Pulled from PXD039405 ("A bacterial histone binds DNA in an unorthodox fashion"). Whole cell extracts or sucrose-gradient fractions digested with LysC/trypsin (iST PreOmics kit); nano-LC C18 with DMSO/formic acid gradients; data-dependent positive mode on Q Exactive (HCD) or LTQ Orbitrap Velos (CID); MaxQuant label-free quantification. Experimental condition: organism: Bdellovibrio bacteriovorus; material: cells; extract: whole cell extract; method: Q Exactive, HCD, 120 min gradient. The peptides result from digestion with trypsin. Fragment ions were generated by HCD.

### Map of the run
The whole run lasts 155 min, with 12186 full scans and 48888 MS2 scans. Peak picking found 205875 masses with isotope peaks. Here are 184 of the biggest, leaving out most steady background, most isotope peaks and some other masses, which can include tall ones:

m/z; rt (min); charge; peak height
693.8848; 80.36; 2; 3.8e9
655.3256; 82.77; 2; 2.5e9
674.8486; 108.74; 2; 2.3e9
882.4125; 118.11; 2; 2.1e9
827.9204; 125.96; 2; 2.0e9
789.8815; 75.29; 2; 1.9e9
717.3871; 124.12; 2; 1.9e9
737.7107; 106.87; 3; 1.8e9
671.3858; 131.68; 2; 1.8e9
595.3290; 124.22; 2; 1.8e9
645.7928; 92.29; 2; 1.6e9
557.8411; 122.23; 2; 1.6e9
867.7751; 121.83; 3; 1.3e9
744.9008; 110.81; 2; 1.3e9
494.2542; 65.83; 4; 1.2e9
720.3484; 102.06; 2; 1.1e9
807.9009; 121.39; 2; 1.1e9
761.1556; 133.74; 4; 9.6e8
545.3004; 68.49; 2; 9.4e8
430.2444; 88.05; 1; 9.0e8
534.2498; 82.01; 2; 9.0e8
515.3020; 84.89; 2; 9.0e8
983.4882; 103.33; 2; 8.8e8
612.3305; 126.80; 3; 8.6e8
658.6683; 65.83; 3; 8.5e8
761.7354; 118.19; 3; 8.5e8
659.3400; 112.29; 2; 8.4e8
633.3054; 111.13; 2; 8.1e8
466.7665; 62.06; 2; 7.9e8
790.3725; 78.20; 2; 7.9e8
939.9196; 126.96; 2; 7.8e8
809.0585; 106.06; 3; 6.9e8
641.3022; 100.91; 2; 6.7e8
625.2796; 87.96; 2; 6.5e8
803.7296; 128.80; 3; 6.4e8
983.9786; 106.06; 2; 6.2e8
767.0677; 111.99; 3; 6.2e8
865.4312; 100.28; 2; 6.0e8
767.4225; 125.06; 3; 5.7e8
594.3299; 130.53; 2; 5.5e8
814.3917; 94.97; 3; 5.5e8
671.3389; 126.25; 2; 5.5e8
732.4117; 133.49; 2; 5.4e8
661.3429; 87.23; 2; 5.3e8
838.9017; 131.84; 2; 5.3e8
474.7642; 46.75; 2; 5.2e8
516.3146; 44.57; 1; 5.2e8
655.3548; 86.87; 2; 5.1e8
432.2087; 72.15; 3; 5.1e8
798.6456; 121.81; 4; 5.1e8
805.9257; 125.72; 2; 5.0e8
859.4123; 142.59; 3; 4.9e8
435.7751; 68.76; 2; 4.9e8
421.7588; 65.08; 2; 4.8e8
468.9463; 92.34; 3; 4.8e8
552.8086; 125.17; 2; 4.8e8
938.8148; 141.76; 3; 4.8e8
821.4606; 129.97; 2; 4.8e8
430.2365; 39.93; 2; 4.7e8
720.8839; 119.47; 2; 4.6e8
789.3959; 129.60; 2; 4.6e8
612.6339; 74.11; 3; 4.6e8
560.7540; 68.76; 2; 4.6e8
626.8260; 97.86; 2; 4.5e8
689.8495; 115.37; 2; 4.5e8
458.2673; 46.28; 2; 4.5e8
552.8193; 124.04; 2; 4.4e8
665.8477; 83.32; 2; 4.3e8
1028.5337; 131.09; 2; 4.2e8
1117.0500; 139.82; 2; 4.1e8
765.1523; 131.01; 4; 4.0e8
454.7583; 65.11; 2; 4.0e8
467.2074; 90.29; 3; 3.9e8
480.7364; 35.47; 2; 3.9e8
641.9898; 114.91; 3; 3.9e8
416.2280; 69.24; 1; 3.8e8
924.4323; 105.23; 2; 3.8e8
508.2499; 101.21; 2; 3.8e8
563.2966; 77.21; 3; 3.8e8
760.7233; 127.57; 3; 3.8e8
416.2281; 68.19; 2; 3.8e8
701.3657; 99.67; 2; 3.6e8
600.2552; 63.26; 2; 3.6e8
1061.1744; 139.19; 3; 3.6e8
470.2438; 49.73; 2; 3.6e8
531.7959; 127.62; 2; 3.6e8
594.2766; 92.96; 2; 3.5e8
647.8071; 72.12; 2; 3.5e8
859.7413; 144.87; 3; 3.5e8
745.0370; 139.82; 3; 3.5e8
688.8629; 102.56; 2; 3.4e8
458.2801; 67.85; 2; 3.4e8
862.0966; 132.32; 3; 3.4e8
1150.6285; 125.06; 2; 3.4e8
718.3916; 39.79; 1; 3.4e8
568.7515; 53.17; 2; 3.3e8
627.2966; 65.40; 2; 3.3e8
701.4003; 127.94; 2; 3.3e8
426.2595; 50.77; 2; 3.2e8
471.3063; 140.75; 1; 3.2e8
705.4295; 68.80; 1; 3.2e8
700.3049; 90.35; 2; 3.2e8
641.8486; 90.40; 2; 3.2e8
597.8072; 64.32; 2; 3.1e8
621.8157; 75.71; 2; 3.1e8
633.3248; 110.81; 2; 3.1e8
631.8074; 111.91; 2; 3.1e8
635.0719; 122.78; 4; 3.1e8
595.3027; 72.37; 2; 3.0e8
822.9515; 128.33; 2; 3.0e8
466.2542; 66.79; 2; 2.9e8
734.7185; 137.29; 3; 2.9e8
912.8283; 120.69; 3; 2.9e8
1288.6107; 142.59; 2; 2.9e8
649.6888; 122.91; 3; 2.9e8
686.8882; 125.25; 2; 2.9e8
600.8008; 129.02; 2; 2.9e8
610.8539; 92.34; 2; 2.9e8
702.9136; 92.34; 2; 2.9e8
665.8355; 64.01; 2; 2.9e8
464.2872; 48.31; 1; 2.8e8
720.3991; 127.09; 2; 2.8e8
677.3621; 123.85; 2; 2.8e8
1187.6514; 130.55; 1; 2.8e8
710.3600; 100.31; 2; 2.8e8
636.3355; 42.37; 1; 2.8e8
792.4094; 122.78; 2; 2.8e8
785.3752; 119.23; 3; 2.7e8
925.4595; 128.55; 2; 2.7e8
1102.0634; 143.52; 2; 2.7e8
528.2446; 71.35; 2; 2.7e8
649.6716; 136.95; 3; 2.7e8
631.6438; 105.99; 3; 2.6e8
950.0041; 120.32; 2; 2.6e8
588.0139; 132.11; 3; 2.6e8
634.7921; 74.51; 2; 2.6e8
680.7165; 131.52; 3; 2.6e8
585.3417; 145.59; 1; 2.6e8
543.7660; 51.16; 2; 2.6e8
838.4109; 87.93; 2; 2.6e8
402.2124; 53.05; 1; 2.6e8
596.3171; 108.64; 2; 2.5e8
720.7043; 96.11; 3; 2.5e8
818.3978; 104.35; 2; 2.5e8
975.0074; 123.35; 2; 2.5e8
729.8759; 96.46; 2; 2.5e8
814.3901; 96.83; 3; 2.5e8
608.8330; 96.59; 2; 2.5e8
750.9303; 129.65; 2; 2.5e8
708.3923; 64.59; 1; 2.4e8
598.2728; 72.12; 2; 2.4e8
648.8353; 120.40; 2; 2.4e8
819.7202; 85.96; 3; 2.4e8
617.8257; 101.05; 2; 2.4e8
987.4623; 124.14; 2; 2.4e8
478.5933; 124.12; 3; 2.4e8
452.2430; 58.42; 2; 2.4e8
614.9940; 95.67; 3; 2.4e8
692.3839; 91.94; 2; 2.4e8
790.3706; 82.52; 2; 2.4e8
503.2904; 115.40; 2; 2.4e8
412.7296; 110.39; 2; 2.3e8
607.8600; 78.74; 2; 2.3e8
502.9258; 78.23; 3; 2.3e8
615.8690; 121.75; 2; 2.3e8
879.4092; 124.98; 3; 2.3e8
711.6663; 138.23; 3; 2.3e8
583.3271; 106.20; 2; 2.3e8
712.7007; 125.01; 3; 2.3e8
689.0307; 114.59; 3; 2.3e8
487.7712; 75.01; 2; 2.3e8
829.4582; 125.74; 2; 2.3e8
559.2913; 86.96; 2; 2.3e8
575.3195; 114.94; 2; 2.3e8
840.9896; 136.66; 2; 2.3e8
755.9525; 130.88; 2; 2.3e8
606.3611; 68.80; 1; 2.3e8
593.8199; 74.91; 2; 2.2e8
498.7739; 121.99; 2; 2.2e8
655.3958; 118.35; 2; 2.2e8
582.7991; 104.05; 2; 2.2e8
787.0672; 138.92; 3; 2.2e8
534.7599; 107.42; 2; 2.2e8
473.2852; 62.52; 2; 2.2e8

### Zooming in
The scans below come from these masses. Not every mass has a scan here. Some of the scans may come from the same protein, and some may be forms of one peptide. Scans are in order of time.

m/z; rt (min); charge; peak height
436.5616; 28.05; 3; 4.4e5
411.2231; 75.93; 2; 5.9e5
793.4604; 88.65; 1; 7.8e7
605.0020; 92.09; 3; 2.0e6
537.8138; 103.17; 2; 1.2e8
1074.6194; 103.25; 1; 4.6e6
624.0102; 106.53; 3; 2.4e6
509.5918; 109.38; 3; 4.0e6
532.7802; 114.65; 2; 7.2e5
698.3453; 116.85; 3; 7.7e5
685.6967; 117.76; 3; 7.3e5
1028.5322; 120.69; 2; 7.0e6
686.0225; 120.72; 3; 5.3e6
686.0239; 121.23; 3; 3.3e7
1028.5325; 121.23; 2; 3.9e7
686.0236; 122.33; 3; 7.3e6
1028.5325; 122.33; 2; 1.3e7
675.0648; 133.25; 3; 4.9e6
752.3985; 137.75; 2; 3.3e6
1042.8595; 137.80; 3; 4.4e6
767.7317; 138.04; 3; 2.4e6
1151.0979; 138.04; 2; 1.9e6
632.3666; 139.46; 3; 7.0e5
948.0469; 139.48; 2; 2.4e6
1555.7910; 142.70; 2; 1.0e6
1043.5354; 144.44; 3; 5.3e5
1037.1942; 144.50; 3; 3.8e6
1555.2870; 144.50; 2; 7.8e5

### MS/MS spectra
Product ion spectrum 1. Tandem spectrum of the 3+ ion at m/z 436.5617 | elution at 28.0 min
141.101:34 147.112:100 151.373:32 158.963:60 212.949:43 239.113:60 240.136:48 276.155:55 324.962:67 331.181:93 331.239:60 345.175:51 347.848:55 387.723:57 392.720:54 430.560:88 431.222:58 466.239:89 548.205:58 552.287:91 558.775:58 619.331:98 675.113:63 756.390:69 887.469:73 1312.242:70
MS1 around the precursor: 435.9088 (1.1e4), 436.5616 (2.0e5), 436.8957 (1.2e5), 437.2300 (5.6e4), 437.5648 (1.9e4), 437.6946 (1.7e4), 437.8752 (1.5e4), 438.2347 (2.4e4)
Peaks accounted for: 147.112 [y1] | 239.113 [b2] | 276.155 [y2] | 345.175 [b5²⁺] | 430.560 [precursor-H2O³⁺] | 466.239 [b7²⁺] | 552.287 [b4] | 619.331 [y5] | 756.390 [y6]
Plausible peptides:
#1 HTQK[+57.0215]HLETEK (moderate, 75%)
Protein: Lipid/polyisoprenoid-binding YceI-like domain-containing protein (Bd2527, Q6MK83), if the peptide is right

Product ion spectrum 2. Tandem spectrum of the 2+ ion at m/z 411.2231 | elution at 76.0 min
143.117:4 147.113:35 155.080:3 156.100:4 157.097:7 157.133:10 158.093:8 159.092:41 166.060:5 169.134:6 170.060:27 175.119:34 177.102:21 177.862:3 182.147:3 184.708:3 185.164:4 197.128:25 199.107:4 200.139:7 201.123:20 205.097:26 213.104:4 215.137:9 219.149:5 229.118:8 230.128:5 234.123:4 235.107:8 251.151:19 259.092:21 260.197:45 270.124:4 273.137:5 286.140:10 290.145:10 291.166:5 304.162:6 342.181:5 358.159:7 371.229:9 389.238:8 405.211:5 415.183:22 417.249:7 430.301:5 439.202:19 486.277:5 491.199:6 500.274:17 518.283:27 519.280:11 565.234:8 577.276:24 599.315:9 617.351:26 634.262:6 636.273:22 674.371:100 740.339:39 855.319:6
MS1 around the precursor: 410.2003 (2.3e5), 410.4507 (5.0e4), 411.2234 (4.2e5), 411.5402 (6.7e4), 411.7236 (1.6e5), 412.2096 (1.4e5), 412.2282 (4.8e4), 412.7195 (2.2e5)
Peaks accounted for: 147.113 [y1] | 177.102 [a2] | 205.097 [b2] | 260.197 [y2] | 286.140 [int GVE] | 304.162 [b3] | 358.159 [int VEE] | 371.229 [y3-H2O] | 389.238 [y3] | 415.183 [int GVEE] | 500.274 [y4-H2O] | 518.283 [y4] | 617.351 [y5] | 674.371 [y6]
Plausible peptides:
#1 FGVEELK (very high, 99%)
Protein: Acetyltransferase (Bd0335, Q6MQW7)

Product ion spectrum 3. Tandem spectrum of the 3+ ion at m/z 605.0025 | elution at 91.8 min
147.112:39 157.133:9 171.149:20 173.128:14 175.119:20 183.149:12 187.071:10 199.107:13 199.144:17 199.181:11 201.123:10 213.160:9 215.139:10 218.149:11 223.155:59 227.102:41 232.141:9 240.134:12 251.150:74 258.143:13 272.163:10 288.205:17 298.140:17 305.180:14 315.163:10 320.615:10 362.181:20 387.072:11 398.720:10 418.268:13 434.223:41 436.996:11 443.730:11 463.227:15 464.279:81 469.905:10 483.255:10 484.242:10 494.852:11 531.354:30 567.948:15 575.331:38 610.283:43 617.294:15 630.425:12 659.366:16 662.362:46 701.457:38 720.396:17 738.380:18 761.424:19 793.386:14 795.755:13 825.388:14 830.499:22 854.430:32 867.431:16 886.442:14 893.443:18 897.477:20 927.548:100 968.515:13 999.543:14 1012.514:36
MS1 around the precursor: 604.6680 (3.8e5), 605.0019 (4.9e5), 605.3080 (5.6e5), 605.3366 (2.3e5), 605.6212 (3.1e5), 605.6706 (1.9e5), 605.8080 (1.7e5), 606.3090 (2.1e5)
Peaks accounted for: 147.112 [y1] | 199.107 [int PE-CO] | 201.123 [y2-NH3] | 213.160 [int VL] | 218.149 [y2] | 223.155 [a2] | 227.102 [int PE] | 240.134 [int EK-H2O] | 251.150 [b2] | 258.143 [int EK] | 298.140 [int PEA] | 305.180 [y3] | 362.181 [b3-H2O] | 418.268 [y4] | 434.223 [b7-H2O²⁺] | 463.227 [b4-H2O] | 464.279 [y9²⁺] | 531.354 [y5] | 610.283 [b5] | 630.425 [y6] | 701.457 [y7] | 738.380 [b6] | 830.499 [y8] | 867.431 [b7-H2O] | 927.548 [y9]
Plausible peptides:
#1 HLETEKFPEAVLLSAK as its M+1 isotope (very high, 99%)
Protein: Lipid/polyisoprenoid-binding YceI-like domain-containing protein (Bd2527, Q6MK83)

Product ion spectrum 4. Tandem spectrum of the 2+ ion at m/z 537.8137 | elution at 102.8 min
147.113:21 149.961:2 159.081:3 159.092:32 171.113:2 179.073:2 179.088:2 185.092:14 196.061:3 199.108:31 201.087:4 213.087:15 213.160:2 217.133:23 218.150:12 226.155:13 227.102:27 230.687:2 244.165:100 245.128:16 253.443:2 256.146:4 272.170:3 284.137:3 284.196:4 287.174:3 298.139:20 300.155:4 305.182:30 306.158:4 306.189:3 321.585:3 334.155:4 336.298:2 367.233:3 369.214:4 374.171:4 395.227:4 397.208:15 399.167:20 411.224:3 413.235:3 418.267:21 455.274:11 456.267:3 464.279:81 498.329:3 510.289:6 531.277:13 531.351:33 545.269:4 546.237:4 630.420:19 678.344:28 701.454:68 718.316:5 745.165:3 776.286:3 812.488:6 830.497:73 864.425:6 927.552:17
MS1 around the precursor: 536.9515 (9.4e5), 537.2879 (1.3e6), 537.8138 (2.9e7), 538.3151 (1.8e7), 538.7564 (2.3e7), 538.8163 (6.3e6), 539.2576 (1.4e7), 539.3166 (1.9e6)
Peaks accounted for: 147.113 [y1] | 171.113 [int AV] | 199.108 [int PE-CO] | 201.087 [int EA] | 213.160 [int VL] | 217.133 [a2] | 218.150 [y2] | 227.102 [int PE] | 245.128 [b2] | 284.196 [int AVL] | 287.174 [y3-H2O] | 298.139 [int PEA] | 300.155 [int EAV] | 305.182 [y3] | 374.171 [b3] | 397.208 [int PEAV] | 418.267 [y4] | 455.274 [y9-H2O²⁺] | 464.279 [y9²⁺] | 510.289 [int PEAVL] | 531.351 [y5] | 630.420 [y6] | 701.454 [y7] | 812.488 [y8-H2O] | 830.497 [y8] | 927.552 [y9]
Plausible peptides:
#1 FPEAVLLSAK (very high, 99%)
Protein: Lipid/polyisoprenoid-binding YceI-like domain-containing protein (Bd2527, Q6MK83)
Another precursor seems to contribute: DPWFTADPK [z=2] - 213.087 [b2] | 244.165 [y2] | 399.167 [b3] | 531.277 [y5] | 546.237 [b4] | 678.344 [y6] | 718.316 [b6] | 864.425 [y7]

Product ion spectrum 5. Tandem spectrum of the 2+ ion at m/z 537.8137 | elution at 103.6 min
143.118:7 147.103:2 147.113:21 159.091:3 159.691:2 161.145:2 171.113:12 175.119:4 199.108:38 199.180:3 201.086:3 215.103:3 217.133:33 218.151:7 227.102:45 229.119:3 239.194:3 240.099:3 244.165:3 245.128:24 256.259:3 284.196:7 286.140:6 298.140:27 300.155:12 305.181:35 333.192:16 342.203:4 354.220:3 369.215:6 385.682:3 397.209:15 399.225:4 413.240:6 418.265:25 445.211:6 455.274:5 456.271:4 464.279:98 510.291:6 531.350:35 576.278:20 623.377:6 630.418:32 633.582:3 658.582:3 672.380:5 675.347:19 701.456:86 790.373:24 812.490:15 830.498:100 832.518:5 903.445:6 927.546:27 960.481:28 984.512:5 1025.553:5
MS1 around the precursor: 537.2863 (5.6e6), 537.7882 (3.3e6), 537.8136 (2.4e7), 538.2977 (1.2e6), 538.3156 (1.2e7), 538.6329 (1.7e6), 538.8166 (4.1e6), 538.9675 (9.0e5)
The same precursor as scan 4. Shared peaks include scan 4's y3, y4, y5, y6, y7, y8, y9 and y9²⁺.
Peaks accounted for: 143.118 [int AV-CO] | 147.113 [y1] | 171.113 [int AV] | 199.108 [int PE-CO] | 201.086 [int EA] | 217.133 [a2] | 218.151 [y2] | 227.102 [int PE] | 245.128 [b2] | 284.196 [int AVL] | 298.140 [int PEA] | 300.155 [int EAV] | 305.181 [y3] | 397.209 [int PEAV] | 413.240 [int EAVL] | 418.265 [y4] | 445.211 [b4] | 455.274 [y9-H2O²⁺] | 464.279 [y9²⁺] | 510.291 [int PEAVL] | 531.350 [y5] | 623.377 [int PEAVLL] | 630.418 [y6] | 701.456 [y7] | 812.490 [y8-H2O] | 830.498 [y8] | 927.546 [y9]
Plausible peptides:
#1 FPEAVLLSAK (very high, 99%)
Protein: Lipid/polyisoprenoid-binding YceI-like domain-containing protein (Bd2527, Q6MK83)

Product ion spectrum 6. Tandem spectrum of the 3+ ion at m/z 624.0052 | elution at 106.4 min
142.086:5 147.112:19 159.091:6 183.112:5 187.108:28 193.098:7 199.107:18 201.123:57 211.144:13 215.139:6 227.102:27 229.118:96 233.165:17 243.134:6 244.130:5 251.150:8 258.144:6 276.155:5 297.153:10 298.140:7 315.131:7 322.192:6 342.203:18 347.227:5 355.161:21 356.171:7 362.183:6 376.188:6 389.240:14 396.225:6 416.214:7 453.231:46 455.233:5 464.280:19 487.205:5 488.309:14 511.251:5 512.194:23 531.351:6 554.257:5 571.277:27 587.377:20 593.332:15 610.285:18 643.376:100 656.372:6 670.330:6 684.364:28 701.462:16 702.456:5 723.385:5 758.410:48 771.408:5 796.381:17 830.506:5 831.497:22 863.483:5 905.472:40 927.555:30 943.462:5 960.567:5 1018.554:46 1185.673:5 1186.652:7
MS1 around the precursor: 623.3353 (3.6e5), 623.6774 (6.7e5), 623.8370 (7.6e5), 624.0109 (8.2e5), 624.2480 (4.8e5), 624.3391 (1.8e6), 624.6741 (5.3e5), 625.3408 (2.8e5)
Relative to scan 4, the neutral mass is about 795.38 Da heavier. The peaks in common include that scan's y1, y5, y7, y8, y9 and y9²⁺.
Peaks accounted for: 147.112 [y1] | 201.123 [y2-NH3] | 251.150 [b2] | 362.183 [b3-H2O] | 464.280 [y9²⁺] | 531.351 [y5] | 610.285 [b5] | 670.330 [b11²⁺] | 701.462 [y7] | 796.381 [b6] | 830.506 [y8] | 927.555 [y9] | 943.462 [b7]
Plausible peptides:
#1 HLETEK[+58.0055]FPEAVLLSAK (moderate, 75%)
#2 KQGEQIPEQMIVVLEK as its M+1 isotope (very low, 5%)
More than one peptide fits the precursor and some of the fragments.
Protein: Lipid/polyisoprenoid-binding YceI-like domain-containing protein (Bd2527, Q6MK83), if the peptide is right

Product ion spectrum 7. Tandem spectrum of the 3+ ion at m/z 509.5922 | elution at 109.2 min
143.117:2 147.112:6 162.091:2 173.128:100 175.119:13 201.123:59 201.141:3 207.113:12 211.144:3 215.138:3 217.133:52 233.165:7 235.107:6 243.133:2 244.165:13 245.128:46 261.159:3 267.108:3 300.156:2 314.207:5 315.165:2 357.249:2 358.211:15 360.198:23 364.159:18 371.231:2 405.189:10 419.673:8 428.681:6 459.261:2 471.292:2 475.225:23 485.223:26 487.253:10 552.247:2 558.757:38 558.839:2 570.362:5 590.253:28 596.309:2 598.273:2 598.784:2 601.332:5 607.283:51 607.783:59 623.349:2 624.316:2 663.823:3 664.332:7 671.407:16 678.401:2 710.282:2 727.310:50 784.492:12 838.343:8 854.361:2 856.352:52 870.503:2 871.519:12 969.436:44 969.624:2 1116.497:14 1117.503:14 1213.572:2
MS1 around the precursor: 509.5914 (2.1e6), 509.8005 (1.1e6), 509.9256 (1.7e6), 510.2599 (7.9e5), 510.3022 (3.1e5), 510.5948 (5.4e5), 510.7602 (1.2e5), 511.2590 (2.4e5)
Peaks accounted for: none
Plausible peptides: unidentified
Several fragments fit a peptide of similar m/z: FSLTVNLPK [z=2] - 147.112 [y1] | 235.107 [b2] | 244.165 [y2] | 357.249 [y3] | 471.292 [y4] | 570.362 [y5] | 671.407 [y6] | 784.492 [y7] | 871.519 [y8]

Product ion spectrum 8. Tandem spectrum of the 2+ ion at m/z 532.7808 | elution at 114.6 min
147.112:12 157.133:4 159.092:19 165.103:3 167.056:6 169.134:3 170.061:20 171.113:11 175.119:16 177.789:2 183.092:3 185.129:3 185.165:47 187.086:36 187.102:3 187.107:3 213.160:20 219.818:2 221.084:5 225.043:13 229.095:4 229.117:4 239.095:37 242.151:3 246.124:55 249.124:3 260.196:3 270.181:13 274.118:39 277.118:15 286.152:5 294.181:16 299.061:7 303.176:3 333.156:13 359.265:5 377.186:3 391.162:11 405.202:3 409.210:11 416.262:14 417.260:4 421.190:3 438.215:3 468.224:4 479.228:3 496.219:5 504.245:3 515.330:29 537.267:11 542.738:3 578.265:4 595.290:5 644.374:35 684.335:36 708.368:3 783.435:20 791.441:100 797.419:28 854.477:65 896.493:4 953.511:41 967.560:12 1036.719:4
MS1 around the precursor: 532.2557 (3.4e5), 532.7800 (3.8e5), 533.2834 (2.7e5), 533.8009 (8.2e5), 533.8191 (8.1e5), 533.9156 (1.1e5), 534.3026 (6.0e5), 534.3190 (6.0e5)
Peaks accounted for: 159.092 [immonium W] | 175.119 [y1] | 246.124 [a2] | 274.118 [b2] | 286.152 [y2-NH3] | 303.176 [y2] | 416.262 [y3] | 421.190 [b3] | 515.330 [y4] | 644.374 [y5] | 791.441 [y6]
Plausible peptides:
#1 SWFEVIQR (very high, 99%)
Protein: Uncharacterized protein (Bd1543, Q6MMT0)

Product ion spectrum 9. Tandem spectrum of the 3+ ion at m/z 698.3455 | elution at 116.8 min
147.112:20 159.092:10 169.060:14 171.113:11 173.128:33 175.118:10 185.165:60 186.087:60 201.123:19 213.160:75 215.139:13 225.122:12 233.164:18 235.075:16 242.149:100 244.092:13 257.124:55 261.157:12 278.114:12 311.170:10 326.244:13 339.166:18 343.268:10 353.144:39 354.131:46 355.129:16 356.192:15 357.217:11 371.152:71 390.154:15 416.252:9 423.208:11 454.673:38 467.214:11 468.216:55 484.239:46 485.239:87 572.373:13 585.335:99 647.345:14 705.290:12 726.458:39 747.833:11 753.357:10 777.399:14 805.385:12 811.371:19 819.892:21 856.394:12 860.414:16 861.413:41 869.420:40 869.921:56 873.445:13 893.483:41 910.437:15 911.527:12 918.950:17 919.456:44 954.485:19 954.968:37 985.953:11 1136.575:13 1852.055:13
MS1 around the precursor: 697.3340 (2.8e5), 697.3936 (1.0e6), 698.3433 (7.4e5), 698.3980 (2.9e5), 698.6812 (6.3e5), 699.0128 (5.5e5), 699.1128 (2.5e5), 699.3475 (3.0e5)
Peaks accounted for: 147.112 [y1] | 169.060 [b2-NH3] | 186.087 [b2] | 257.124 [b3] | 339.166 [b4-NH3] | 356.192 [b4] | 357.217 [y3-NH3] | 572.373 [y5] | 811.371 [y15-NH3²⁺] | 819.892 [y15²⁺] | 860.414 [y16-H2O²⁺] | 869.420 [y16²⁺] | 869.921 [y16²⁺+i] | 910.437 [y17-NH3²⁺] | 911.527 [y8-NH3] | 918.950 [y17²⁺]
Plausible peptides:
#1 GQAVVNGDEVSAENIVVNLK with a calcium ion in place of two protons (+37.947 Da); the site is not settled (low, 40%)
Protein: Lipid/polyisoprenoid-binding YceI-like domain-containing protein (Bd2527, Q6MK83), if the peptide is right

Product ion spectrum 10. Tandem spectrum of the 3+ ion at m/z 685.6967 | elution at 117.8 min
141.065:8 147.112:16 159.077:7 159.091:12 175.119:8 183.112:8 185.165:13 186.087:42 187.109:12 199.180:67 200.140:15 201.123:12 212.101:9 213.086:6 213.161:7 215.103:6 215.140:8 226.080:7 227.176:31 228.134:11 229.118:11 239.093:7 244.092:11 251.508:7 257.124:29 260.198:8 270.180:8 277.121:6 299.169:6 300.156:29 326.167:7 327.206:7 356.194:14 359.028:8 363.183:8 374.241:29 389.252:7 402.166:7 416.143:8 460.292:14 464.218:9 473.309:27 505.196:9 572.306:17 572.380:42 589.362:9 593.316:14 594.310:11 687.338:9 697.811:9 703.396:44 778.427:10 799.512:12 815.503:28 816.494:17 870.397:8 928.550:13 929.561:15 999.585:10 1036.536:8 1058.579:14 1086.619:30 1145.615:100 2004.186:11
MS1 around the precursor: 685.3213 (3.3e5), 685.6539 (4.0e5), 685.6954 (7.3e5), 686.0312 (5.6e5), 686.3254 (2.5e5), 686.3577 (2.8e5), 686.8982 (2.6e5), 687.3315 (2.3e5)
Peaks accounted for: 147.112 [y1] | 186.087 [b2] | 257.124 [b3] | 260.198 [y2] | 270.180 [int AVV] | 327.206 [int NIV] | 356.194 [b4] | 374.241 [y3] | 402.166 [int SAEN] | 416.143 [int NGDE] | 473.309 [y4] | 572.380 [y5] | 799.512 [y7] | 870.397 [b9] | 928.550 [y8] | 929.561 [y8+i] | 999.585 [y9] | 1086.619 [y10]
Plausible peptides:
#1 GQAVVNGDEVSAENIVVNLK (very high, 99%)
Protein: Lipid/polyisoprenoid-binding YceI-like domain-containing protein (Bd2527, Q6MK83)
Another precursor seems to contribute: ILSDQEILAITR [z=2] - 175.119 [y1] | 227.176 [b2] | 389.252 [y3] | 460.292 [y4] | 815.503 [y7] | 1145.615 [y10]

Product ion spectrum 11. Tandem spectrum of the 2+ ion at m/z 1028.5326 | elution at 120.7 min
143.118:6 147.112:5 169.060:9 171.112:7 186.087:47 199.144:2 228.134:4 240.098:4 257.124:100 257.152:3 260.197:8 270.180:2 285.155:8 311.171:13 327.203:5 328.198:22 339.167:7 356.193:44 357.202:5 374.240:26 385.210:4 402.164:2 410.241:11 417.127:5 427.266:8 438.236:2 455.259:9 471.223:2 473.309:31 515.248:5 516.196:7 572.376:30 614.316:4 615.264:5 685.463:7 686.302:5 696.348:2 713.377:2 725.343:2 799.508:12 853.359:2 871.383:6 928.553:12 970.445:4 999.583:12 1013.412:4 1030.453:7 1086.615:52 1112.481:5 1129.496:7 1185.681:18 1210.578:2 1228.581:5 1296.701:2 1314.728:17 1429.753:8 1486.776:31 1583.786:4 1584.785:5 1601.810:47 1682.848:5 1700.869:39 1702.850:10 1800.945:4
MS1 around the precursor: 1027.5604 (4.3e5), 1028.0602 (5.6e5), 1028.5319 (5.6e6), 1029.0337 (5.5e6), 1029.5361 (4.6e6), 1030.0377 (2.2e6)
Compared with scan 10, the neutral mass is about 0.98 Da heavier. Recurring here: scan 10's y2, y3, y4, y5, y7, y8, y9 and y10. Shifted by that mass: that scan's b9 to 871.383.
Peaks accounted for: 143.118 [int AV-CO] | 147.112 [y1] | 169.060 [b2-NH3] | 171.112 [int AV] | 186.087 [b2] | 199.144 [int VV] | 228.134 [int NI] | 240.098 [b3-NH3] | 257.124 [b3] | 260.197 [y2] | 270.180 [int AVV] | 327.203 [int NIV] | 328.198 [a4] | 339.167 [b4-NH3] | 356.193 [b4] | 374.240 [y3] | 385.210 [int AVVN[+0.9840]] | 402.164 [int SAEN] | 417.127 [int N[+0.9840]GDE] | 427.266 [a5] | 438.236 [b5-NH3] | 455.259 [b5] | 473.309 [y4] | 572.376 [y5] | 685.463 [y6] | 799.508 [y7] | 871.383 [b9] | 928.553 [y8] | 970.445 [b10] | 999.583 [y9] | 1086.615 [y10] | 1185.681 [y11] | 1314.728 [y12] | 1429.753 [y13] | 1486.776 [y14] | 1583.786 [y15-H2O] | 1584.785 [y15-NH3] | 1601.810 [y15] | 1700.869 [y16]
Plausible peptides:
#1 GQAVVN[+0.9840]GDEVSAENIVVNLK (very high, 99%)
Protein: Lipid/polyisoprenoid-binding YceI-like domain-containing protein (Bd2527, Q6MK83)

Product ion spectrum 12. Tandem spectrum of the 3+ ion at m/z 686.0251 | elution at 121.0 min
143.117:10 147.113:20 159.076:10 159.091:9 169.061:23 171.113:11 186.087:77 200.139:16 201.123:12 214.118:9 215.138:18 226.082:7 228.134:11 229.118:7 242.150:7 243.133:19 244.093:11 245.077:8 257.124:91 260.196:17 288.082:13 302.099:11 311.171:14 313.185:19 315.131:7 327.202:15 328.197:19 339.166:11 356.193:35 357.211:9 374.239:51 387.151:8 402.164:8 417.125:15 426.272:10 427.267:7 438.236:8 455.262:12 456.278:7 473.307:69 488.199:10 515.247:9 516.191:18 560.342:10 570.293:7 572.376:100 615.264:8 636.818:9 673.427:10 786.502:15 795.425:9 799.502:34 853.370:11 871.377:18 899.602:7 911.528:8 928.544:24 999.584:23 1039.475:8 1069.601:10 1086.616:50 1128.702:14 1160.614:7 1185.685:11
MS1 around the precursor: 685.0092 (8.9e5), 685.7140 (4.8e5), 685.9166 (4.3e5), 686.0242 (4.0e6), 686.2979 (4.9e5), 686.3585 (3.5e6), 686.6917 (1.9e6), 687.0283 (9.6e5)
Same neutral mass as scan 11, in a different charge state and at about the same time. The peaks in common include scan 11's y3, y4, y5, y7, y8, y9, y10 and y11.
Peaks accounted for: 143.117 [int AV-CO] | 147.113 [y1] | 159.076 [int SA] | 169.061 [b2-NH3] | 171.113 [int AV] | 186.087 [b2] | 200.139 [int NI-CO] | 201.123 [int EV-CO] | 214.118 [int VN] | 226.082 [int EN-H2O] | 228.134 [int NI] | 229.118 [int EV] | 244.093 [int EN] | 245.077 [int DE] | 257.124 [b3] | 260.196 [y2] | 288.082 [int N[+0.9840]GD] | 302.099 [int GDE] | 313.185 [int VVN] | 315.131 [int AEN] | 327.202 [int NIV] | 328.197 [a4] | 339.166 [b4-NH3] | 356.193 [b4] | 357.211 [y3-NH3] | 374.239 [y3] | 387.151 [int VN[+0.9840]GD] | 402.164 [int SAEN] | 417.125 [int N[+0.9840]GDE] | 426.272 [int NIVV] | 427.267 [a5] | 438.236 [b5-NH3] | 455.262 [b5] | 456.278 [y4-NH3] | 473.307 [y4] | 570.293 [b6] | 572.376 [y5] | 799.502 [y7] | 853.370 [b9-H2O] | 871.377 [b9] | 928.544 [y8] | 999.584 [y9] | 1039.475 [b11-H2O] | 1086.616 [y10] | 1185.685 [y11]
Plausible peptides:
#1 GQAVVN[+0.9840]GDEVSAENIVVNLK (high, 95%)
Protein: Lipid/polyisoprenoid-binding YceI-like domain-containing protein (Bd2527, Q6MK83)

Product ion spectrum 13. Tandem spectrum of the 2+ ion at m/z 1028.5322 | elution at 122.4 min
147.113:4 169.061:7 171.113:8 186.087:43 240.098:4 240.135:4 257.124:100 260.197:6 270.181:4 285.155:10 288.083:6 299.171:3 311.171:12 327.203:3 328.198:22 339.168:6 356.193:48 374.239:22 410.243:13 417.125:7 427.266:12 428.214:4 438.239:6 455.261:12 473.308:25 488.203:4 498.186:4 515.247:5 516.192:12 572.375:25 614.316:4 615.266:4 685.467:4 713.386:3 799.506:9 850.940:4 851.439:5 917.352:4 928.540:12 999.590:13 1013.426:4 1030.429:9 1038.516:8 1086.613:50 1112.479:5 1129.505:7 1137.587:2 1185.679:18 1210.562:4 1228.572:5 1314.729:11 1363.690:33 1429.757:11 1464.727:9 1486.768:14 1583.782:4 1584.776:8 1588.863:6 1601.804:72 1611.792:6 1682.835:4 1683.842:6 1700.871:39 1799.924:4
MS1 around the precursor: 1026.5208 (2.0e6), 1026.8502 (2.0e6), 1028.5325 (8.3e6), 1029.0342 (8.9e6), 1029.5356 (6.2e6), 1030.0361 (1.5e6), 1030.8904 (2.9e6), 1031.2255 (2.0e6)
The same precursor as scan 11, but 2 min later. Shared peaks include scan 11's y9, y10, y11, y12, y13, y14, y15 and y16.
Peaks accounted for: 147.113 [y1] | 169.061 [b2-NH3] | 171.113 [int AV] | 186.087 [b2] | 240.098 [b3-NH3] | 257.124 [b3] | 260.197 [y2] | 270.181 [int AVV] | 288.083 [int N[+0.9840]GD] | 299.171 [int QAV] | 327.203 [int NIV] | 328.198 [a4] | 339.168 [b4-NH3] | 356.193 [b4] | 374.239 [y3] | 417.125 [int N[+0.9840]GDE] | 427.266 [a5] | 428.214 [int AENI] | 438.239 [b5-NH3] | 455.261 [b5] | 473.308 [y4] | 572.375 [y5] | 685.467 [y6] | 799.506 [y7] | 850.940 [y16²⁺] | 851.439 [y16²⁺+i] | 928.540 [y8] | 999.590 [y9] | 1086.613 [y10] | 1185.679 [y11] | 1314.729 [y12] | 1429.757 [y13] | 1486.768 [y14] | 1584.776 [y15-NH3] | 1601.804 [y15] | 1682.835 [b17] | 1683.842 [y16-NH3] | 1700.871 [y16] | 1799.924 [y17]
Plausible peptides:
#1 GQAVVN[+0.9840]GDEVSAENIVVNLK (very high, 99%)
Protein: Lipid/polyisoprenoid-binding YceI-like domain-containing protein (Bd2527, Q6MK83)

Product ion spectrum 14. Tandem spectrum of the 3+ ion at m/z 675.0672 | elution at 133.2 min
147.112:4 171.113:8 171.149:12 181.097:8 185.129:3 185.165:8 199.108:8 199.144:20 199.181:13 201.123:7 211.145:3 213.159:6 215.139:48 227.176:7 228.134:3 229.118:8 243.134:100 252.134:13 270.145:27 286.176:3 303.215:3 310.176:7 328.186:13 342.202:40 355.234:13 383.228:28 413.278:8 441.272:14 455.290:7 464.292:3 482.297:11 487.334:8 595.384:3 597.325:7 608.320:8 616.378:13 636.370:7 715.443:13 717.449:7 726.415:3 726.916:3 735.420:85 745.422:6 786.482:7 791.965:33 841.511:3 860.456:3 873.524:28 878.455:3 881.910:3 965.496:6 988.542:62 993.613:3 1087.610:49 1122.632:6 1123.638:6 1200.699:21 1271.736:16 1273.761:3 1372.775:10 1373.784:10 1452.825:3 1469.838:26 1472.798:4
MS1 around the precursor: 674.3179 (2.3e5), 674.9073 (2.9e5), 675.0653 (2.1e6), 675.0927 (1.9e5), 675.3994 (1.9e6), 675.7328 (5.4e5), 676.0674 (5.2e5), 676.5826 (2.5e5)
Peaks accounted for: 147.112 [y1] | 171.113 [int AV] | 171.149 [int VV-CO] | 181.097 [int PT-H2O] | 185.129 [int AL] | 185.165 [int VL-CO] | 199.108 [int PT] | 199.144 [int VV] | 201.123 [int EV-CO] | 211.145 [int LP] | 213.159 [int VL] | 215.139 [a2] | 229.118 [int EV] | 243.134 [b2] | 252.134 [int PTA-H2O] | 270.145 [int PTA] | 286.176 [int TAL] | 303.215 [y2] | 310.176 [int EVV-H2O] | 328.186 [int EVV] | 342.202 [b3] | 383.228 [int LPTA] | 413.278 [a4] | 441.272 [b4] | 482.297 [int PTALV] | 487.334 [y4] | 597.325 [int PTALVD] | 616.378 [y5] | 636.370 [y12²⁺] | 715.443 [y6] | 726.415 [y14-H2O²⁺] | 726.916 [y14-NH3²⁺] | 735.420 [y14²⁺] | 786.482 [y7] | 791.965 [y15²⁺] | 841.511 [y16²⁺] | 873.524 [y8] | 988.542 [y9] | 1087.610 [y10] | 1200.699 [y11] | 1271.736 [y12] | 1372.775 [y13] | 1373.784 [y13+i] | 1452.825 [y14-NH3] | 1469.838 [y14]
Plausible peptides:
#1 IEVVLPTALVDSAVEAIRK (very high, 99%)
Protein: Regulatory protein P-II for glutamine synthetase (glnB, Q6MR32)

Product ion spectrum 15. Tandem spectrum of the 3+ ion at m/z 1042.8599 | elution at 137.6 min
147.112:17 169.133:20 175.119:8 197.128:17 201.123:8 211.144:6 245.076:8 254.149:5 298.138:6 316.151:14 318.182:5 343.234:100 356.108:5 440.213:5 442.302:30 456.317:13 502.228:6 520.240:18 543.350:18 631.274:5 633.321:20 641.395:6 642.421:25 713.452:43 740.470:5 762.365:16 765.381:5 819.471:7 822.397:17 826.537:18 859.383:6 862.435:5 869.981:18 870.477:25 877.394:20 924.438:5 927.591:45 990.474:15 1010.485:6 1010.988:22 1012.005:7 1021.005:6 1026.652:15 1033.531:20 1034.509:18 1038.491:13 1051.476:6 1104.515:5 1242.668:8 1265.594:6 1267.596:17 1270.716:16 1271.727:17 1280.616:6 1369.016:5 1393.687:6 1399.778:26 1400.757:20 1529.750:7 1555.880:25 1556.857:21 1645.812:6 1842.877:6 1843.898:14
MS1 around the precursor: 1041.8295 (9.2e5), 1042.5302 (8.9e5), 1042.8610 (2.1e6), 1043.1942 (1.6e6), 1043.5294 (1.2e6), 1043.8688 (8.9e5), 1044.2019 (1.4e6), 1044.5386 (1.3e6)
Peaks accounted for: 147.112 [y1] | 169.133 [int VP-CO] | 197.128 [int VP] | 201.123 [b2] | 245.076 [int ED] | 298.138 [b3-H2O] | 316.151 [b3] | 318.182 [int FGI] | 343.234 [y3] | 442.302 [y4] | 502.228 [b5-H2O] | 520.240 [b5] | 543.350 [y5] | 633.321 [b6] | 642.421 [y6] | 713.452 [y7] | 762.365 [b7] | 826.537 [y8] | 859.383 [b8-H2O] | 877.394 [b8] | 927.591 [y9] | 990.474 [b9] | 1026.652 [y10] | 1104.515 [b10] | 1267.596 [b11] | 1270.716 [y12] | 1271.727 [y12+i] | 1399.778 [y13] | 1555.880 [y15]
Plausible peptides:
#1 LSDFGIEDINYM[+15.9949]GVGVEDEVTLAVTVPVK as its M+1 isotope (very high, 99%)
Protein: Lipid/polyisoprenoid-binding YceI-like domain-containing protein (Bd2527, Q6MK83)

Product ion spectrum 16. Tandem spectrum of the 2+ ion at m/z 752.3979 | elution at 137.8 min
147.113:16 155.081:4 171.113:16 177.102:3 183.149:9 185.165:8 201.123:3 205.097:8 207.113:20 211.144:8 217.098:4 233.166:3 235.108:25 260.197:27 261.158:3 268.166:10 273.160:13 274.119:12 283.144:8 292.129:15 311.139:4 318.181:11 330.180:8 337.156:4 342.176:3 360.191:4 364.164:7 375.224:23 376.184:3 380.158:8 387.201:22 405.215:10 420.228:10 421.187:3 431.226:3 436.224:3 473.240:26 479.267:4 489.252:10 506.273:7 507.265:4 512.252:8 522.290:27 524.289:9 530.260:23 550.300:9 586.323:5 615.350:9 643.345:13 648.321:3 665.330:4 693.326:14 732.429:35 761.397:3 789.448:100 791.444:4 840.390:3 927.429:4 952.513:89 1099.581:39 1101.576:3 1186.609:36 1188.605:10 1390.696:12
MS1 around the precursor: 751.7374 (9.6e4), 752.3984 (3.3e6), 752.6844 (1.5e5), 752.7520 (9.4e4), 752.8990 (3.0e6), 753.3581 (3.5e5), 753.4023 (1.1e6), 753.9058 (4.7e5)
Peaks accounted for: 147.113 [y1] | 155.081 [int GP] | 171.113 [b2] | 177.102 [int GF-CO] | 183.149 [int PL-CO] | 205.097 [int GF] | 207.113 [int FS-CO] | 211.144 [int PL] | 217.098 [int FS-H2O] | 233.166 [int LF-CO] | 235.108 [int FS] | 260.197 [y2] | 261.158 [int LF] | 268.166 [int GPL] | 274.119 [int GFS-H2O] | 283.144 [int FY-CO] | 292.129 [int GFS] | 311.139 [int FY] | 318.181 [b3] | 375.224 [y3] | 376.184 [int LFD] | 387.201 [b4-H2O] | 405.215 [b4] | 431.226 [int YGPL] | 473.240 [int PLFD] | 522.290 [y4] | 550.300 [y9²⁺] | 586.323 [int PLFDI] | 732.429 [y6] | 789.448 [y7] | 952.513 [y8] | 1099.581 [y9] | 1186.609 [y10] | 1390.696 [y12]
Plausible peptides:
#1 LGFSFYGPLFDIK (very high, 99%)
Protein: Acetyltransferase (Bd0335, Q6MQW7)

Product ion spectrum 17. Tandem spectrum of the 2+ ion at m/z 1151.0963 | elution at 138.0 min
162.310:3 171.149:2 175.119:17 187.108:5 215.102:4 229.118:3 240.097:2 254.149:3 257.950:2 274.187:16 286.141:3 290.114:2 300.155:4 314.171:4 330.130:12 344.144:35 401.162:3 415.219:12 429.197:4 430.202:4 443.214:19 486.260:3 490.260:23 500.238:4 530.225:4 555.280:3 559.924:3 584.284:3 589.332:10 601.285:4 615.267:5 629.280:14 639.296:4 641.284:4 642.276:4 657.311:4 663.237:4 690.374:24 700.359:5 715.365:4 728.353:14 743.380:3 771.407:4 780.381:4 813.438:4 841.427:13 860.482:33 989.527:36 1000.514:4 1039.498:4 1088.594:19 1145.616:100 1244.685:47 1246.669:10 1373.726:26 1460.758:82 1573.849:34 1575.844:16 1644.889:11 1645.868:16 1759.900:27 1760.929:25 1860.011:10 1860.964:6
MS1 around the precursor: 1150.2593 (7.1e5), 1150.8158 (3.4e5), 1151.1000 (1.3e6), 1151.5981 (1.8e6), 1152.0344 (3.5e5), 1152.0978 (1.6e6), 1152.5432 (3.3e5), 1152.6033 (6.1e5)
Peaks accounted for: 175.119 [y1] | 187.108 [int VS] | 215.102 [int DV] | 229.118 [b2] | 274.187 [y2] | 286.141 [int VDA] | 300.155 [int DAL] | 314.171 [int DVV] | 330.130 [int DDV] | 344.144 [b3] | 415.219 [a4] | 429.197 [int DDVV] | 443.214 [b4] | 490.260 [y4] | 589.332 [y5] | 639.296 [b6-H2O] | 657.311 [b6] | 690.374 [y6] | 728.353 [b7] | 813.438 [a8] | 841.427 [b8] | 860.482 [y8] | 989.527 [y9] | 1039.498 [b10-H2O] | 1088.594 [y10] | 1145.616 [y11] | 1244.685 [y12] | 1373.726 [y13] | 1460.758 [y14] | 1573.849 [y15] | 1644.889 [y16] | 1759.900 [y17]
Plausible peptides:
#1 LDDVVDALSEVGVEGITVSEVR (very high, 99%)
Protein: Regulatory protein P-II for glutamine synthetase (glnB, Q6MR32)

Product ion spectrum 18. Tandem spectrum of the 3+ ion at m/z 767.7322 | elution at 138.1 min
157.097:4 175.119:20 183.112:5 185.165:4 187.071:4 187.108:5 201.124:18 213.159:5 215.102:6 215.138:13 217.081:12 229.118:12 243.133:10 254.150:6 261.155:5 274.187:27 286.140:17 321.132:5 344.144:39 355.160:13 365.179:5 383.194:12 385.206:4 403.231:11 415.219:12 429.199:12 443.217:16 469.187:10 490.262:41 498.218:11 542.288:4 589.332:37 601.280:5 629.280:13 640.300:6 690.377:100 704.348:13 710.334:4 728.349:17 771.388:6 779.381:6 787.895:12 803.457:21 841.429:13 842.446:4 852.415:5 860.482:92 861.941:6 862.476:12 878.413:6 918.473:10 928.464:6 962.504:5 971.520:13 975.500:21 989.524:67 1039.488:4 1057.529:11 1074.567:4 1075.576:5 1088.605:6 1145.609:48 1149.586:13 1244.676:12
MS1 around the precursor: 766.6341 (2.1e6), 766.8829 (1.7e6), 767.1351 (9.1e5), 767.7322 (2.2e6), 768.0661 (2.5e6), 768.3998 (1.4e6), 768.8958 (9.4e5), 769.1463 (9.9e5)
The same neutral mass as scan 17, in a different charge state and at about the same time. The peaks in common include that scan's y4, y5, y6, y8, y9, y10, y11 and y12.
Peaks accounted for: 157.097 [int VG] | 175.119 [y1] | 187.071 [int DA] | 187.108 [int VS] | 201.124 [a2] | 215.102 [int DV] | 215.138 [int IT] | 217.081 [int SE] | 229.118 [b2] | 274.187 [y2] | 286.140 [int VDA] | 344.144 [b3] | 385.206 [int VVDA] | 403.231 [y3] | 415.219 [a4] | 429.199 [int DDVV] | 443.217 [b4] | 490.262 [y4] | 542.288 [b5] | 589.332 [y5] | 690.377 [y6] | 710.334 [b7-H2O] | 728.349 [b7] | 803.457 [y7] | 841.429 [b8] | 860.482 [y8] | 928.464 [b9] | 971.520 [y9-H2O] | 989.524 [y9] | 1039.488 [b10-H2O] | 1088.605 [y10] | 1145.609 [y11] | 1244.676 [y12]
Plausible peptides:
#1 LDDVVDALSEVGVEGITVSEVR (very high, 99%)
Protein: Regulatory protein P-II for glutamine synthetase (glnB, Q6MR32)

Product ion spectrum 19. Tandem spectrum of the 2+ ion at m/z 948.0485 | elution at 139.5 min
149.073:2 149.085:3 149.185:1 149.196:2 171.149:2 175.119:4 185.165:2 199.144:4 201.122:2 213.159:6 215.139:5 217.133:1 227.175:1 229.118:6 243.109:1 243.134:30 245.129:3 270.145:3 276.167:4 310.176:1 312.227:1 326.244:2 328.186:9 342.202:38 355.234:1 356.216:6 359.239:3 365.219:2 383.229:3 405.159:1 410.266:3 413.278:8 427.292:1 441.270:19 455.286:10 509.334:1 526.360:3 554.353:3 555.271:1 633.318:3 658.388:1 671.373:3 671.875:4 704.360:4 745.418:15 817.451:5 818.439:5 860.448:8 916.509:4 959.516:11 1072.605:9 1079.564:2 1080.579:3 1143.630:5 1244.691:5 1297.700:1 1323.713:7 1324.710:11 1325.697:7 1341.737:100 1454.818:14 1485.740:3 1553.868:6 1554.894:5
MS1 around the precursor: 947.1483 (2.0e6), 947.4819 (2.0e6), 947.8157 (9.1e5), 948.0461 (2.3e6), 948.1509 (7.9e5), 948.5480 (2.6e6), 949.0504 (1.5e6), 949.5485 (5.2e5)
Compared with scan 14, the neutral mass is about 128.10 Da lighter. The peaks in common include scan 14's b2, b3 and b4. Moved by the same mass: scan 14's y2 to 175.119 (y1 here), y4 to 359.239 (y3 here), y7 to 658.388 (y6 here), y8 to 745.418 (y7 here), y9 to 860.448 (y8 here).
Peaks accounted for: 171.149 [int VV-CO] | 175.119 [y1] | 199.144 [int VV] | 201.122 [int EV-CO] | 215.139 [a2] | 229.118 [int EV] | 243.134 [b2] | 270.145 [int PTA] | 312.227 [int VVL] | 342.202 [b3] | 359.239 [y3] | 383.229 [int LPTA] | 413.278 [a4] | 441.270 [b4] | 526.360 [a5] | 554.353 [b5] | 658.388 [y6] | 671.373 [y13²⁺] | 671.875 [y13²⁺+i] | 745.418 [y7] | 860.448 [y8] | 959.516 [y9] | 1072.605 [y10] | 1143.630 [y11] | 1244.691 [y12] | 1323.713 [y13-H2O] | 1324.710 [y13-NH3] | 1341.737 [y13] | 1454.818 [y14]
Plausible peptides:
#1 IEVVLPTALVDSAVEAIR (very high, 99%)
Protein: Regulatory protein P-II for glutamine synthetase (glnB, Q6MR32)
Another precursor seems to contribute: VLDSTGLSAPLATEC[+57.0215]PFYVLAEVETR [z=3] - 213.159 [b2] | 276.167 [y2] | 328.186 [b3] | 633.318 [y5] | 704.360 [y6] | 916.509 [y8]

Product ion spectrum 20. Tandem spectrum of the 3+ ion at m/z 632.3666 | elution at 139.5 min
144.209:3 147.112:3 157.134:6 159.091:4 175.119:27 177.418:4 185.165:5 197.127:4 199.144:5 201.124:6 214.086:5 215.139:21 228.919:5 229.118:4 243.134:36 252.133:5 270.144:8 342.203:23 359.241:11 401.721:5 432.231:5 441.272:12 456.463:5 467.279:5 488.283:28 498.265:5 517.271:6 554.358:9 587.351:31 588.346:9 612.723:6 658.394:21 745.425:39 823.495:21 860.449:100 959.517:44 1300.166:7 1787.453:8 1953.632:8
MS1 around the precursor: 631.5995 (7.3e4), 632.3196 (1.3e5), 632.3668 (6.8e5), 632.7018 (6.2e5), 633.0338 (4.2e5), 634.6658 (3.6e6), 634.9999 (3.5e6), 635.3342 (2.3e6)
The same neutral mass as scan 19, in a different charge state and at about the same time. Recurring here: that scan's b4, b5, y1, y3, y6, y7, y8 and y9.
Peaks accounted for: 175.119 [y1] | 199.144 [int VV] | 201.124 [int EV-CO] | 215.139 [a2] | 229.118 [int EV] | 243.134 [b2] | 252.133 [int PTA-H2O] | 270.144 [int PTA] | 342.203 [b3] | 359.241 [y3] | 441.272 [b4] | 488.283 [y4] | 554.358 [b5] | 587.351 [y5] | 658.394 [y6] | 745.425 [y7] | 823.495 [b8] | 860.449 [y8] | 959.517 [y9]
Plausible peptides:
#1 IEVVLPTALVDSAVEAIR (very high, 99%)
Protein: Regulatory protein P-II for glutamine synthetase (glnB, Q6MR32)

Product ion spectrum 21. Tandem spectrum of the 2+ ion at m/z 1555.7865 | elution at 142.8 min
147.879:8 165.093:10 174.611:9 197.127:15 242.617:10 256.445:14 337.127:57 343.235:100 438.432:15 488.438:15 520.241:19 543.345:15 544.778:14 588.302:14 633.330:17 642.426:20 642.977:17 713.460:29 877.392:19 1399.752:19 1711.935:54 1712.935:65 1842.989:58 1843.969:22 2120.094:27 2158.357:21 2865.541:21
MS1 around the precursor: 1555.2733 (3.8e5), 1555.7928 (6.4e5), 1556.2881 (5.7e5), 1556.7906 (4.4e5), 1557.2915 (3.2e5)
Peaks accounted for: 197.127 [int VP] | 343.235 [y3] | 520.241 [b5] | 543.345 [y5] | 633.330 [b6] | 642.426 [y6] | 713.460 [y7] | 877.392 [b8] | 1399.752 [y13] | 1711.935 [y17] | 1712.935 [y17+i] | 1842.989 [y18] | 2120.094 [y20]
Plausible peptides:
#1 LSDFGIEDINYMGVGVEDEVTLAVTVPVK as its M+1 isotope (high, 90%)
Protein: Lipid/polyisoprenoid-binding YceI-like domain-containing protein (Bd2527, Q6MK83)

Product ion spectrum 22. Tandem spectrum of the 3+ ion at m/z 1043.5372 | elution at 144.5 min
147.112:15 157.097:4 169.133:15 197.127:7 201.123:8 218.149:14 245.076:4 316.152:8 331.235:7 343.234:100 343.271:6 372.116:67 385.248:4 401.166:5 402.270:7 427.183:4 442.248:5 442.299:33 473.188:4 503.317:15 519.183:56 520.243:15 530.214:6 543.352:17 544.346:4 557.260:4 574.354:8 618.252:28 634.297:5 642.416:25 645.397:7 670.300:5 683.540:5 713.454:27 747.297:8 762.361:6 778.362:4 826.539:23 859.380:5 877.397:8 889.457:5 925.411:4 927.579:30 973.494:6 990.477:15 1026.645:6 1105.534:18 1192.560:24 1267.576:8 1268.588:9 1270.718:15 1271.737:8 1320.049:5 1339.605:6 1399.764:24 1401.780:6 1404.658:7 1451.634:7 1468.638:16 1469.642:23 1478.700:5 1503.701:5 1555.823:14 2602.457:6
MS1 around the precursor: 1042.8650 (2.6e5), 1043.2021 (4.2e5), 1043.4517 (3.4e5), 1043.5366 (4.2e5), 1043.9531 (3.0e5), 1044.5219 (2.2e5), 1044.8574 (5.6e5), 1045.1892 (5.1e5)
Peaks accounted for: 147.112 [y1] | 157.097 [int GV] | 169.133 [int VP-CO] | 197.127 [int VP] | 201.123 [b2] | 245.076 [int ED] | 316.152 [b3] | 343.234 [y3] | 401.166 [int GVED] | 442.299 [y4] | 473.188 [int VEDE] | 520.243 [b5] | 543.352 [y5] | 642.416 [y6] | 713.454 [y7] | 762.361 [b7] | 826.539 [y8] | 859.380 [b8-H2O] | 877.397 [b8] | 927.579 [y9] | 990.477 [b9] | 1026.645 [y10] | 1267.576 [b11] | 1268.588 [b11+i] | 1270.718 [y12] | 1399.764 [y13]
Plausible peptides:
#1 LSDFGIEDINYM[+15.9949]GVGVEDEVTLAVTVPVK as its M+3 isotope (high, 90%)
Protein: Lipid/polyisoprenoid-binding YceI-like domain-containing protein (Bd2527, Q6MK83)

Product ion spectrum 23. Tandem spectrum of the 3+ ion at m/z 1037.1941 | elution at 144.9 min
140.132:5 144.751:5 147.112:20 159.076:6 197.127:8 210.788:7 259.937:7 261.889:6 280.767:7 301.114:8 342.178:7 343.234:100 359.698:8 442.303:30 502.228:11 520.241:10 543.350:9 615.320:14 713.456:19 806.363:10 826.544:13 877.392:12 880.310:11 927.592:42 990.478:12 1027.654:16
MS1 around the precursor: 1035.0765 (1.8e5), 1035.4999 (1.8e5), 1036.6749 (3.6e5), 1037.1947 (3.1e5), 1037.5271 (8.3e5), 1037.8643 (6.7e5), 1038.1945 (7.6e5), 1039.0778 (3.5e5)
Peaks accounted for: 147.112 [y1] | 197.127 [int VP] | 343.234 [y3] | 442.303 [y4] | 502.228 [b5-H2O] | 520.241 [b5] | 543.350 [y5] | 615.320 [b6-H2O] | 713.456 [y7] | 826.544 [y8] | 877.392 [b8] | 927.592 [y9] | 990.478 [b9]
Plausible peptides:
#1 LSDFGIEDINYMGVGVEDEVTLAVTVPVK (high, 90%)
Protein: Lipid/polyisoprenoid-binding YceI-like domain-containing protein (Bd2527, Q6MK83)

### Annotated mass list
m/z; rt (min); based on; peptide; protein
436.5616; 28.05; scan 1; HTQK[+57.0215]HLETEK (uncertain); Lipid/polyisoprenoid-binding YceI-like domain-containing protein (Q6MK83), if the peptide is right
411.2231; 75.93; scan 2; FGVEELK; Acetyltransferase (Q6MQW7)
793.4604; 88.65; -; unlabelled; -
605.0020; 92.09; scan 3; HLETEKFPEAVLLSAK as its M+1 isotope; Lipid/polyisoprenoid-binding YceI-like domain-containing protein (Q6MK83)
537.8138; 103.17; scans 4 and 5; FPEAVLLSAK; Lipid/polyisoprenoid-binding YceI-like domain-containing protein (Q6MK83)
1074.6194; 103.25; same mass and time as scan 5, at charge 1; FPEAVLLSAK; Lipid/polyisoprenoid-binding YceI-like domain-containing protein (Q6MK83)
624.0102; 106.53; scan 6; HLETEK[+58.0055]FPEAVLLSAK (uncertain); Lipid/polyisoprenoid-binding YceI-like domain-containing protein (Q6MK83), if the peptide is right
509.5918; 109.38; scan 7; unlabelled; -
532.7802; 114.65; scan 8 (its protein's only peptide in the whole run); SWFEVIQR; Uncharacterized protein (Q6MMT0) (rests on one peptide)
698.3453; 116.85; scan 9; GQAVVNGDEVSAENIVVNLK plus a calcium ion in place of two protons (+37.947 Da), site not determined (only a guess); Lipid/polyisoprenoid-binding YceI-like domain-containing protein (Q6MK83), if the peptide is right
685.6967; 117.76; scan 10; GQAVVNGDEVSAENIVVNLK; Lipid/polyisoprenoid-binding YceI-like domain-containing protein (Q6MK83)
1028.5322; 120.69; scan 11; GQAVVN[+0.9840]GDEVSAENIVVNLK; Lipid/polyisoprenoid-binding YceI-like domain-containing protein (Q6MK83)
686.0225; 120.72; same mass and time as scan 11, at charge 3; GQAVVN[+0.9840]GDEVSAENIVVNLK; Lipid/polyisoprenoid-binding YceI-like domain-containing protein (Q6MK83)
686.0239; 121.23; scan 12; GQAVVN[+0.9840]GDEVSAENIVVNLK; Lipid/polyisoprenoid-binding YceI-like domain-containing protein (Q6MK83)
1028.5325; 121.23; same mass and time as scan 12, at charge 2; GQAVVN[+0.9840]GDEVSAENIVVNLK; Lipid/polyisoprenoid-binding YceI-like domain-containing protein (Q6MK83)
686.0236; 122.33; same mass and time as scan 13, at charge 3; GQAVVN[+0.9840]GDEVSAENIVVNLK; Lipid/polyisoprenoid-binding YceI-like domain-containing protein (Q6MK83)
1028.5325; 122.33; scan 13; GQAVVN[+0.9840]GDEVSAENIVVNLK; Lipid/polyisoprenoid-binding YceI-like domain-containing protein (Q6MK83)
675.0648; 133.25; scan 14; IEVVLPTALVDSAVEAIRK; glnB
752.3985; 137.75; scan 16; LGFSFYGPLFDIK; Acetyltransferase (Q6MQW7)
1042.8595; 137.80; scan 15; LSDFGIEDINYM[+15.9949]GVGVEDEVTLAVTVPVK as its M+1 isotope; Lipid/polyisoprenoid-binding YceI-like domain-containing protein (Q6MK83)
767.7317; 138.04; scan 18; LDDVVDALSEVGVEGITVSEVR; glnB
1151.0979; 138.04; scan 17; LDDVVDALSEVGVEGITVSEVR; glnB
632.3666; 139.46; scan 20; IEVVLPTALVDSAVEAIR; glnB
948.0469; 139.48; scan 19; IEVVLPTALVDSAVEAIR; glnB
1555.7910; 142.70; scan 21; LSDFGIEDINYMGVGVEDEVTLAVTVPVK as its M+1 isotope; Lipid/polyisoprenoid-binding YceI-like domain-containing protein (Q6MK83)
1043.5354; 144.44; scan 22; LSDFGIEDINYM[+15.9949]GVGVEDEVTLAVTVPVK as its M+3 isotope; Lipid/polyisoprenoid-binding YceI-like domain-containing protein (Q6MK83)
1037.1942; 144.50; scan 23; LSDFGIEDINYMGVGVEDEVTLAVTVPVK; Lipid/polyisoprenoid-binding YceI-like domain-containing protein (Q6MK83)
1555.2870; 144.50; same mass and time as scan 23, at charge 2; LSDFGIEDINYMGVGVEDEVTLAVTVPVK; Lipid/polyisoprenoid-binding YceI-like domain-containing protein (Q6MK83)

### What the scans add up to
- Scans 2 and 16: 2 peptides of Acetyltransferase (Bd0335, Q6MQW7). These scans cover residues 96-102 and 124-136 of its 151 residues.
- Scans 3, 4, 5, 10, 11, 12, 13, 15, 21, 22 and 23: 4 peptides of Lipid/polyisoprenoid-binding YceI-like domain-containing protein (Bd2527, Q6MK83). These scans cover residues 43-62, 78-93 and 131-159 of its 159 residues. Scans 1, 6 and 9 may belong here too.
- Scans 14, 17, 18, 19 and 20: 3 peptides of Regulatory protein P-II for glutamine synthetase (glnB, Q6MR32). These scans cover residues 13-34 and 61-79 of its 112 residues.